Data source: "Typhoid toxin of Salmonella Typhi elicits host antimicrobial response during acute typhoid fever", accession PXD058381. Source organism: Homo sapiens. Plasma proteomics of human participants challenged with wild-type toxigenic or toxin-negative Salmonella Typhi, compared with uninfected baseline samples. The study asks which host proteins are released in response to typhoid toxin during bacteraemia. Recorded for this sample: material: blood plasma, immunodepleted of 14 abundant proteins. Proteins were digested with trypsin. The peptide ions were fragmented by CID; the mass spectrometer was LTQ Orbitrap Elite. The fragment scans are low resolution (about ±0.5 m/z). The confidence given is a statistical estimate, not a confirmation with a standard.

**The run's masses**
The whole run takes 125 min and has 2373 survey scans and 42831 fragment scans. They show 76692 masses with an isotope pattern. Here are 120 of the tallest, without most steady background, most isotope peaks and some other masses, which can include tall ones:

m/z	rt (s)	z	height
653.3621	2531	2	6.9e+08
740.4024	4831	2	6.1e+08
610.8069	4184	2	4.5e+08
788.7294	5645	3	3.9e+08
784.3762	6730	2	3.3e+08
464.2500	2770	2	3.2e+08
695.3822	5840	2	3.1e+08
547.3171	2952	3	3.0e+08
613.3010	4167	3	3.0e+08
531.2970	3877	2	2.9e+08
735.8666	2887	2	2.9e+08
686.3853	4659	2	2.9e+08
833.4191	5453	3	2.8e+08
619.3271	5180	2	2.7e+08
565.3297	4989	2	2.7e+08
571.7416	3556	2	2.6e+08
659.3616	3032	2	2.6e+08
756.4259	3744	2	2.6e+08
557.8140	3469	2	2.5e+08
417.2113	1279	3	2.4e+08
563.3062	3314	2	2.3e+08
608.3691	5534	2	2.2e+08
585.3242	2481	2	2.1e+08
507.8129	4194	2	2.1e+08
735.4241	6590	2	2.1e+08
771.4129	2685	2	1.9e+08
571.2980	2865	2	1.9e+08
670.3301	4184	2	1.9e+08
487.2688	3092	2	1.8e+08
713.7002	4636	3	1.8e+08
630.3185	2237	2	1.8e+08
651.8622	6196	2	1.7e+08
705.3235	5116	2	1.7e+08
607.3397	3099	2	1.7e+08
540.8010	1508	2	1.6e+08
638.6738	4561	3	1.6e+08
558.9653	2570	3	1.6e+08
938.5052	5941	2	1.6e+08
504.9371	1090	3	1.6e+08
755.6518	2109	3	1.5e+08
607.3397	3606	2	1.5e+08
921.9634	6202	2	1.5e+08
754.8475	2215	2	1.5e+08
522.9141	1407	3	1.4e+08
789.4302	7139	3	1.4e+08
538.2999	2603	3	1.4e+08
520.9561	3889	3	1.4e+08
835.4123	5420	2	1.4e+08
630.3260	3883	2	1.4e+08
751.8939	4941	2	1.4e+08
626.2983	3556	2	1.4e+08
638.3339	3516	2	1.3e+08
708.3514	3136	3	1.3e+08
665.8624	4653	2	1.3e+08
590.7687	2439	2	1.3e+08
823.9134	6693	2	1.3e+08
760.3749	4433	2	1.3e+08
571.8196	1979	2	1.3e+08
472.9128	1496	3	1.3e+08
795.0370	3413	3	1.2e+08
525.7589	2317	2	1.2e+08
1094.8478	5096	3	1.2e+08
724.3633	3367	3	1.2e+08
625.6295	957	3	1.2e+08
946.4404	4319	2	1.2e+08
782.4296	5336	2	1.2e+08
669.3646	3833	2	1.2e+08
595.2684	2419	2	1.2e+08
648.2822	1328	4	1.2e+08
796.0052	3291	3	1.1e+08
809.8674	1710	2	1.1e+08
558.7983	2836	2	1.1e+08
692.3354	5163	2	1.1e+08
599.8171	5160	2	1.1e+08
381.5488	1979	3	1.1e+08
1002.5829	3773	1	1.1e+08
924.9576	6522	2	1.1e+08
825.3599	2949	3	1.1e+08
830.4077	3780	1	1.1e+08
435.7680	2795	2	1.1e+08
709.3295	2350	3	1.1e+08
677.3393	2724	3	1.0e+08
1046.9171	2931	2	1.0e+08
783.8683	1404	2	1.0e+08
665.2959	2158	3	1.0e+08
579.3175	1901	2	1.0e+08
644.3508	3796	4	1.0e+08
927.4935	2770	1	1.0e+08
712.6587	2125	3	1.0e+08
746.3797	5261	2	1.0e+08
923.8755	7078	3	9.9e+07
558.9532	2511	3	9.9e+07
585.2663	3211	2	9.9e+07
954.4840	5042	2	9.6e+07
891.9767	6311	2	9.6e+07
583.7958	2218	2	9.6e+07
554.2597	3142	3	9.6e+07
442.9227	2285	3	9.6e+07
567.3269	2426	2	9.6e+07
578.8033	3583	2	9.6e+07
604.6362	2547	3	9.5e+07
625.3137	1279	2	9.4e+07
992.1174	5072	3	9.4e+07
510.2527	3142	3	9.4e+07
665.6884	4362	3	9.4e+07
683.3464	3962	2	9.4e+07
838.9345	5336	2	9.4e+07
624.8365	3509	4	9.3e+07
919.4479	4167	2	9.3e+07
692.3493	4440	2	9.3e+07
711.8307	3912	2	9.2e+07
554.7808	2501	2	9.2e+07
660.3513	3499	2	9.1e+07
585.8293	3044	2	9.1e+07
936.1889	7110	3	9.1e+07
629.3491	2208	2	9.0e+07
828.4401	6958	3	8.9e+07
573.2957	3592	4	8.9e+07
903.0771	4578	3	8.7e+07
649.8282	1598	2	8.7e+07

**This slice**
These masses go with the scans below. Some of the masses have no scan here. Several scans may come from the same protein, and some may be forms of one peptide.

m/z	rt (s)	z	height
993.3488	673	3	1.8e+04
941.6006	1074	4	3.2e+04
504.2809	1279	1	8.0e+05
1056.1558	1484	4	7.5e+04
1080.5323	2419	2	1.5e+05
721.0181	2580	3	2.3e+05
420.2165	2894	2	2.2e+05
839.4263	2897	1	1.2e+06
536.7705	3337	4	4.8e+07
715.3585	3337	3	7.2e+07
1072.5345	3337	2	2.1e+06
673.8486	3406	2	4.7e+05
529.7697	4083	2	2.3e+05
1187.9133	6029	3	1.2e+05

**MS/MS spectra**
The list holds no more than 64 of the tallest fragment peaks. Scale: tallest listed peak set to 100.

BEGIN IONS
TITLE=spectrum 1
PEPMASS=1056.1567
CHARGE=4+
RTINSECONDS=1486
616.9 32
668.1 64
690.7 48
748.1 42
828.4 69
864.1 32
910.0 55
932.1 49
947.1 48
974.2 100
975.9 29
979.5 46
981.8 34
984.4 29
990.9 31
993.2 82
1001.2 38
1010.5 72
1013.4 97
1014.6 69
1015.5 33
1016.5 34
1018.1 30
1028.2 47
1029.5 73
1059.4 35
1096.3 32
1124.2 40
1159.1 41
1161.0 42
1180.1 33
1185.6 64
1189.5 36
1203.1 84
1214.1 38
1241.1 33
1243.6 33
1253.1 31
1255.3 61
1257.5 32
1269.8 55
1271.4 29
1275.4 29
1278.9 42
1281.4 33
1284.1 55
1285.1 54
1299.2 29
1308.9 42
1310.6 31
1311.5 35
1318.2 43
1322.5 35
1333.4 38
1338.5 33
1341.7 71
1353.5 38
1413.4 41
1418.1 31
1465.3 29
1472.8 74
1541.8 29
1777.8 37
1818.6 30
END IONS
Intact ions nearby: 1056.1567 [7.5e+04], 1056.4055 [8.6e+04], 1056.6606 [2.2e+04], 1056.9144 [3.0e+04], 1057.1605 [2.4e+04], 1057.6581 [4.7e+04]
Peak identities:
668.1: y5+
1243.6: y9+
1028.2: y16++
1159.1: y18++
981.8: y23+++
1214.1: y28+++
1013.4: b8+
748.1: b12++
975.9: y23-H2O+++
1014.6: b8+ isotope
Match: TLDHDRC[Carbamidomethyl]DQHTDC[Carbamidomethyl]YSC[Carbamidomethyl]TANTNDC[Carbamidomethyl]HWC[Carbamidomethyl]NDHC[Carbamidomethyl]VPR picked at isotope +1
Confidence: fair
Not ruled out: none
Protein: Attractin (ATRN, O75882), if the peptide is right

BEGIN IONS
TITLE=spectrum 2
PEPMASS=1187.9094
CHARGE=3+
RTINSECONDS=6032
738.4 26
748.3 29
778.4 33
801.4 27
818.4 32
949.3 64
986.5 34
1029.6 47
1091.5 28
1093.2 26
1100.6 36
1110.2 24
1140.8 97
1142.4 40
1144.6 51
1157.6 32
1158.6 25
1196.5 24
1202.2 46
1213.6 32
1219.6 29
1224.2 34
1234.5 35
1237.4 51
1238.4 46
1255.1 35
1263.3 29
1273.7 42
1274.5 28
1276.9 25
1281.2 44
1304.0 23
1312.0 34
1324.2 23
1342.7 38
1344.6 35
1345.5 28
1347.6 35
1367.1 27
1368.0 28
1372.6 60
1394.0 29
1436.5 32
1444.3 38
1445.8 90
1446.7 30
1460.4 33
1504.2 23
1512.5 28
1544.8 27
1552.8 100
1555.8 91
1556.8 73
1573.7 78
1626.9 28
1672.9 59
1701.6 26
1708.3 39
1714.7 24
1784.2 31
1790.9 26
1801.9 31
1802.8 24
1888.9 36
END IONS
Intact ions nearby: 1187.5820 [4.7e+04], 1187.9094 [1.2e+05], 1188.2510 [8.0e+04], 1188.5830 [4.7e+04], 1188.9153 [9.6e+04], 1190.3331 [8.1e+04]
Peak identities:
801.4: y6+
1029.6: y8+
1144.6: y9+
1273.7: y10+
1344.6: y11+
1445.8: y12+
1573.7: y13+
1672.9: y14+
1801.9: y15+
1324.2: y23++
1372.6: y24++
818.4: b7+
986.5: b9+
1100.6: b10+
1213.6: b11+
1342.7: b12+
1626.9: b29++
1708.3: b30++
1196.5: b11-NH3+
1274.5: y10+ isotope
1345.5: y11+ isotope
1446.7: y12+ isotope
1802.8: y15+ isotope
Match: TSNPYRVPANLEN[Deamidated]VGFEVQTAEDDLKTDFYK
Confidence: speculative
Not ruled out: TSNPYRVPANLENVGFEVQTAEDDLKTDFYK picked at isotope +1 [speculative]; TSNPYRVPANLENVGFEVQ[Deamidated]TAEDDLKTDFYK [speculative]
Protein: Complement component C6 (C6, P13671), if the peptide is right

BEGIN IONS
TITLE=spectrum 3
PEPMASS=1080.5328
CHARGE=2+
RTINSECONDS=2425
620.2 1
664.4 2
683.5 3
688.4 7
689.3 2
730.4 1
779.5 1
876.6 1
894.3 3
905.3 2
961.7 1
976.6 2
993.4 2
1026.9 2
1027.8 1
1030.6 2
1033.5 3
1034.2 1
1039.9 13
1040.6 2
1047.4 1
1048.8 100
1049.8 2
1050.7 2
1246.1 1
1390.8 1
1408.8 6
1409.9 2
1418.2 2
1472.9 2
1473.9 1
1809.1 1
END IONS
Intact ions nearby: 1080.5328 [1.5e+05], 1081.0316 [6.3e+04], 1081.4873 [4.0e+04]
Peak identities:
683.5: y6+
1472.9: y13+
688.4: b6+
894.3: y8-NH3+
1040.6: y9-H2O+
689.3: b6+ isotope
1473.9: y13+ isotope
Match: MRPSTDTITVM[Oxidation]VENSHGLR
Confidence: tentative
Not ruled out: none
Protein: Complement C4-A (C4A, P0C0L4) (or a close relative), if the peptide is right

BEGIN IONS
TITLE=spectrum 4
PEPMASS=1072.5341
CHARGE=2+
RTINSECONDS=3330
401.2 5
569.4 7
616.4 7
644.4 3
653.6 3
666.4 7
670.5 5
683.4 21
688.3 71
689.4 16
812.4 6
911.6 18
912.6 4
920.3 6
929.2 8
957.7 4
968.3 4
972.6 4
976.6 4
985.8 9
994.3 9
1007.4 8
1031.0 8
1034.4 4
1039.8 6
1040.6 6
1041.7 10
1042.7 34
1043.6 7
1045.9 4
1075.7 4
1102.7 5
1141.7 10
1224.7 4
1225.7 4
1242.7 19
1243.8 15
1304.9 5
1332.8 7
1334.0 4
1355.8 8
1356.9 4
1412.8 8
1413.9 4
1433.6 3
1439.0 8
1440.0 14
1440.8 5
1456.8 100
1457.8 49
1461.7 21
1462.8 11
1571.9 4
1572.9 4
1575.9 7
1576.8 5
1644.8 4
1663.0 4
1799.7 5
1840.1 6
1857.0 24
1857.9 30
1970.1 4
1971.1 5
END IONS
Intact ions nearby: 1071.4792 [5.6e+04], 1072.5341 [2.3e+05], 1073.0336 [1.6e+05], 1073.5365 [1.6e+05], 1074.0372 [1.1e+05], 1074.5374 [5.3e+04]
Peak identities:
569.4: y5+
683.4: y6+
812.4: y7+
911.6: y8+
1042.7: y9+
1141.7: y10+
1242.7: y11+
1355.8: y12+
1456.8: y13+
1571.9: y14+
1007.4: y18++
688.3: b6+
1102.7: b10+
1332.8: b12+
1461.7: b13+
1575.9: b14+
1663.0: b15+
1970.1: b18+
666.4: y6-NH3+
1224.7: y11-H2O+
1225.7: y11-NH3+
1439.0: y13-H2O+
1440.0: y13-NH3+
670.5: b6-H2O+
1644.8: b15-H2O+
929.2: y17++ or b17++
985.8: b18++ or b9-H2O+
1857.0: y17+ or b17+
689.4: b6+ isotope
912.6: y8+ isotope
1043.6: y9+ isotope
1243.8: y11+ isotope
1334.0: b12+ isotope
1356.9: y12+ isotope
1440.8: y13-NH3+ isotope
1457.8: y13+ isotope
1462.8: b13+ isotope
1572.9: y14+ isotope
1576.8: b14+ isotope
1971.1: b18+ isotope
Match: MRPSTDTITVMVENSHGLR
Confidence: firm
Not ruled out: none
Protein: Complement C4-A (C4A, P0C0L4) (or a close relative)

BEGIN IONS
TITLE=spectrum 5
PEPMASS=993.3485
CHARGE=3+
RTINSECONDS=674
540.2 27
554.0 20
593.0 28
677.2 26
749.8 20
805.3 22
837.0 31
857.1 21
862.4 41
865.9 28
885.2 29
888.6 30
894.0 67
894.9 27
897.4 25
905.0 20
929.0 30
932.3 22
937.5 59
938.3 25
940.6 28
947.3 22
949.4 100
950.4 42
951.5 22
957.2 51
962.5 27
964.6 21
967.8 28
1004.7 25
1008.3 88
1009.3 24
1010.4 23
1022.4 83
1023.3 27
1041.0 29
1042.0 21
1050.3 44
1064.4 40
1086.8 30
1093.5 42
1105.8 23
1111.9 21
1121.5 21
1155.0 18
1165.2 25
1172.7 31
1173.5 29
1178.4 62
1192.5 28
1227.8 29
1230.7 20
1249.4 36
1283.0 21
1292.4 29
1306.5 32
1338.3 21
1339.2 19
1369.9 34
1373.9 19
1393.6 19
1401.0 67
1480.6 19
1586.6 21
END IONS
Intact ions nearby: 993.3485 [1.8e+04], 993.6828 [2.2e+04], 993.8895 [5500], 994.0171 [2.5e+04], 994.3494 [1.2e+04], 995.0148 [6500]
Peak identities:
540.2: y5+
677.2: y6+
805.3: y7+
862.4: y8+
949.4: y9+
1064.4: y10+
1121.5: y11+
1178.4: y12+
1338.3: y13+
749.8: y14++
837.0: y16++
894.0: y18++
937.5: y19++
1093.5: y22++
1008.3: b9+
1192.5: b11+
1249.4: b12+
1306.5: b13+
1393.6: b14+
1480.6: b15+
1292.4: b26++
1401.0: b28++
932.3: y9-NH3+
1041.0: y21-H2O++
1283.0: b26-H2O++
1050.3: y21++ or b21-H2O++
950.4: y9+ isotope
1009.3: b9+ isotope
1339.2: y13+ isotope
Match: LQSSGC[Carbamidomethyl]C[Carbamidomethyl]SQPSGGSSC[Carbamidomethyl]C[Carbamidomethyl]GGDSGQHSGGC[Carbamidomethyl]C[Carbamidomethyl]
Confidence: firm
Not ruled out: none
Protein: Late cornified envelope protein 1A (LCE1A, Q5T7P2)

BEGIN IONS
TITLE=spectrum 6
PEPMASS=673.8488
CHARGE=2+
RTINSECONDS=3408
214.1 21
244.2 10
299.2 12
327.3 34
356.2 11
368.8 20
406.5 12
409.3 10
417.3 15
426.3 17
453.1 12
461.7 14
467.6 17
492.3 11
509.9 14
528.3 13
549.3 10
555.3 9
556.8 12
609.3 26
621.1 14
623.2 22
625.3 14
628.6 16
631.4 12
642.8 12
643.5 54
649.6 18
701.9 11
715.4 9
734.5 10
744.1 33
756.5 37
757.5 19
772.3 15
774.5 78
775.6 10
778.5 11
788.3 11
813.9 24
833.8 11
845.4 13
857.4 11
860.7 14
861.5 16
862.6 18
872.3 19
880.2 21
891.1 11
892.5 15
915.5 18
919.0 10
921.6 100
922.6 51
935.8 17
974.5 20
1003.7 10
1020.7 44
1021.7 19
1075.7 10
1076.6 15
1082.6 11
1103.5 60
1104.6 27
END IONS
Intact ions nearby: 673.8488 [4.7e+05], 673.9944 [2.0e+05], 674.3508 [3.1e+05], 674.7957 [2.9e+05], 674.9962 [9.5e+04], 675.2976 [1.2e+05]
Peak identities:
244.2: y2+
643.5: y5+
774.5: y6+
921.6: y7+
1020.7: y8+
214.1: b2+
327.3: b3+
426.3: b4+
974.5: b8+
1103.5: b9+
409.3: b4-NH3+
775.6: y6+ isotope
922.6: y7+ isotope
1021.7: y8+ isotope
1104.6: b9+ isotope
Match: [Formyl]-GQIVFMNREPK
Confidence: fair
Not ruled out: none
Protein: Complement C4-A (C4A, P0C0L4) (or a close relative), if the peptide is right

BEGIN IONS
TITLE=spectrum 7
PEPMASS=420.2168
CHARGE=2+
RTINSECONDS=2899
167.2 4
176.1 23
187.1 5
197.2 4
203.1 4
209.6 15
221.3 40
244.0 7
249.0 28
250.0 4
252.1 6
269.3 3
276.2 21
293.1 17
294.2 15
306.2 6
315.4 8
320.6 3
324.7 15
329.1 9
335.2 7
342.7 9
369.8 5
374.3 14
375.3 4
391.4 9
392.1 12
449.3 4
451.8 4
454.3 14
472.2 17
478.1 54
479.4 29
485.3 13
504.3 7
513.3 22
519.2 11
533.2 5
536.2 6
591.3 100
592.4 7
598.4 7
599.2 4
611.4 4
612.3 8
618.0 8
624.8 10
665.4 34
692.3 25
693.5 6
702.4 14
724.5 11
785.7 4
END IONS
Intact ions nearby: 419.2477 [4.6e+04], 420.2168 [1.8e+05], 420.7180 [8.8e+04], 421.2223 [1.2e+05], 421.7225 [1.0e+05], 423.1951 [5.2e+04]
Peak identities:
478.1: y4+
591.3: y5+
692.3: y6+
249.0: b2+
449.3: b4+
536.2: b5+
665.4: b6+
592.4: y5+ isotope
693.5: y6+ isotope
Match: FTLSSER
Confidence: firm
Not ruled out: none
Protein: Complement C4-A (C4A, P0C0L4) (or a close relative)

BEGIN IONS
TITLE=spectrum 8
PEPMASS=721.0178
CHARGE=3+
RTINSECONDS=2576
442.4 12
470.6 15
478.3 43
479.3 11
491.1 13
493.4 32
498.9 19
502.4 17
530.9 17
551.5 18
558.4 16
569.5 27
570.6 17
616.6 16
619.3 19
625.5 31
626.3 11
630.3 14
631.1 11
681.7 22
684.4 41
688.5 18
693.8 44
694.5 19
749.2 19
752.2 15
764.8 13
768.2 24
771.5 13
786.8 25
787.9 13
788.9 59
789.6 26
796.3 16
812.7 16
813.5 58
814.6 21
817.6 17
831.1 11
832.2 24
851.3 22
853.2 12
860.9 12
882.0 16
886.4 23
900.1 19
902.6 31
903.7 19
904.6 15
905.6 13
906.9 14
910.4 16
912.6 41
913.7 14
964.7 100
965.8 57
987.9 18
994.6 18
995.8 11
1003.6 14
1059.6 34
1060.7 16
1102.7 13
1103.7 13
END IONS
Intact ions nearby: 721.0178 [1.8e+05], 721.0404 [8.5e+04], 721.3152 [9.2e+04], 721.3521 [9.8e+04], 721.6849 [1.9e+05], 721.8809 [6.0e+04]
Against scan 4, the neutral mass is about 16.98 Da heavier. Recurring here: that scan's b6+, b10+ and y5+. Shifted by that mass: scan 4's y9+ to 1059.6.
Peak identities:
569.5: y5+
684.4: y6+
813.5: y7+
912.6: y8+
1059.6: y9+
630.3: y11++
688.5: b6+
789.6: b7+
902.6: b8+
1003.6: b9+
502.4: b9++
1102.7: b10+
625.5: b11++ or y17+++
814.6: y7+ isotope
903.7: b8+ isotope
913.7: y8+ isotope
1060.7: y9+ isotope
Match: MRPSTDTITVM[Oxidation]VEN[Deamidated]SHGLR
Confidence: fair
Not ruled out: MRPSTDTITVM[Oxidation]VENSHGLR[Deamidated] [speculative]
Protein: Complement C4-A (C4A, P0C0L4) (or a close relative)

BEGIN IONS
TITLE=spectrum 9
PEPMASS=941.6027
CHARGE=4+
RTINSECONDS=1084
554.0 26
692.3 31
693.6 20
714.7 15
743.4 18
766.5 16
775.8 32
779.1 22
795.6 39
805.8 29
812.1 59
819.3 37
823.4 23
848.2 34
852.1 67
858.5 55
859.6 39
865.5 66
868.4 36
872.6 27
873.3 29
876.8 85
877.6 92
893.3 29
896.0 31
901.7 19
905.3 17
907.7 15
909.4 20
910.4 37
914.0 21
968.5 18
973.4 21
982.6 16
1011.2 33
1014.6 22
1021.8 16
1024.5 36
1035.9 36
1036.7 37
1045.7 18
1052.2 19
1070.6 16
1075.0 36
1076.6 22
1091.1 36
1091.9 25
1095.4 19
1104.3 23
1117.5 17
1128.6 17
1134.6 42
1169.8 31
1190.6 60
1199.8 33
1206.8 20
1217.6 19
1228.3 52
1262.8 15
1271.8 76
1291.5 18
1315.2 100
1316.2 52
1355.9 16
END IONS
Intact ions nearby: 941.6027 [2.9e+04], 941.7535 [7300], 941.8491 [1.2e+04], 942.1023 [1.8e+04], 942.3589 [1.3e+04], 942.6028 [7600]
Peak identities:
766.5: y14++
823.4: y16++
982.6: y20++
1011.2: y21++
1091.1: y22++
1199.8: y24++
1228.3: y25++
819.3: y25+++
1271.8: y26++
848.2: y26+++
1315.2: y27++
1075.0: y32+++
1134.6: b10+
1021.8: b20-H2O++
Match: C[Carbamidomethyl]PPVSSC[Carbamidomethyl]C[Carbamidomethyl]SVSSGGC[Carbamidomethyl]C[Carbamidomethyl]GSSSGGGC[Carbamidomethyl]SSGGGGC[Carbamidomethyl]C[Carbamidomethyl]LSHHR picked at isotope +1
Confidence: good
Not ruled out: none
Protein: Late cornified envelope protein 1A (LCE1A, Q5T7P2)

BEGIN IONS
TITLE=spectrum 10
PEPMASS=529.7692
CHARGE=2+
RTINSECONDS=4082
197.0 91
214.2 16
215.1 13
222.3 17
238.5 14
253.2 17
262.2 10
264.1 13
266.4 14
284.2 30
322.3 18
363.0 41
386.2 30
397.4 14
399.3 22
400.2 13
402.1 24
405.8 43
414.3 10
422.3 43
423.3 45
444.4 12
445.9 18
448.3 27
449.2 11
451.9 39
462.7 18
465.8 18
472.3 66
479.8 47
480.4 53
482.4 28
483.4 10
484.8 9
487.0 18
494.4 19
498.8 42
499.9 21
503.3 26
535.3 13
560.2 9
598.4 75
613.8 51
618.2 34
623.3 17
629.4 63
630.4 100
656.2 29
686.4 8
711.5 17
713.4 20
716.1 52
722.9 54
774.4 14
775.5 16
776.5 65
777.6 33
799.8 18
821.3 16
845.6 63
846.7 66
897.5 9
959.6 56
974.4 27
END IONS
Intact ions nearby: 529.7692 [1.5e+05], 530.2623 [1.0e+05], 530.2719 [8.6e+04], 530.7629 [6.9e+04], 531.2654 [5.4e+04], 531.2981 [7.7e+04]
Peak identities: -
Match: not identified

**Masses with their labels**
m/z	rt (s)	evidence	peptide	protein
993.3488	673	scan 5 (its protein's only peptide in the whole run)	LQSSGC[Carbamidomethyl]C[Carbamidomethyl]SQPSGGSSC[Carbamidomethyl]C[Carbamidomethyl]GGDSGQHSGGC[Carbamidomethyl]C[Carbamidomethyl]	LCE1A (rests on one peptide)
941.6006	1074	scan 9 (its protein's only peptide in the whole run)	C[Carbamidomethyl]PPVSSC[Carbamidomethyl]C[Carbamidomethyl]SVSSGGC[Carbamidomethyl]C[Carbamidomethyl]GSSSGGGC[Carbamidomethyl]SSGGGGC[Carbamidomethyl]C[Carbamidomethyl]LSHHR picked at isotope +1	LCE1A (rests on one peptide)
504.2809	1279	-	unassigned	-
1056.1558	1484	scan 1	TLDHDRC[Carbamidomethyl]DQHTDC[Carbamidomethyl]YSC[Carbamidomethyl]TANTNDC[Carbamidomethyl]HWC[Carbamidomethyl]NDHC[Carbamidomethyl]VPR picked at isotope +1 (uncertain)	ATRN, if the peptide is right
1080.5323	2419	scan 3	MRPSTDTITVM[Oxidation]VENSHGLR (uncertain)	C4A (or a close relative), if the peptide is right
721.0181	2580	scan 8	MRPSTDTITVM[Oxidation]VEN[Deamidated]SHGLR (site uncertain)	C4A (or a close relative)
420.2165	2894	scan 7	FTLSSER	C4A (or a close relative)
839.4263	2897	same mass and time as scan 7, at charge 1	FTLSSER	C4A (or a close relative)
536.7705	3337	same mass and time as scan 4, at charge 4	MRPSTDTITVMVENSHGLR	C4A (or a close relative)
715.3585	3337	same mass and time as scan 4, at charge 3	MRPSTDTITVMVENSHGLR	C4A (or a close relative)
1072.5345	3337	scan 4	MRPSTDTITVMVENSHGLR	C4A (or a close relative)
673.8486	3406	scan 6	[Formyl]-GQIVFMNREPK (uncertain)	C4A (or a close relative), if the peptide is right
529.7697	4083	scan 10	unassigned	-
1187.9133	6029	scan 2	TSNPYRVPANLEN[Deamidated]VGFEVQTAEDDLKTDFYK (only a guess)	C6, if the peptide is right

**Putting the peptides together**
- Scans 4, 7 and 8: 2 peptides of Complement C4-A (C4A, P0C0L4). These scans cover residues 74-80 and 167-185 of its 1744 residues. Each could also come from a close relative. Scans 3 and 6 may belong here too.
- Scans 5 and 9: 2 peptides of Late cornified envelope protein 1A (LCE1A, Q5T7P2). These scans cover residues 37-73 and 82-110 of its 110 residues.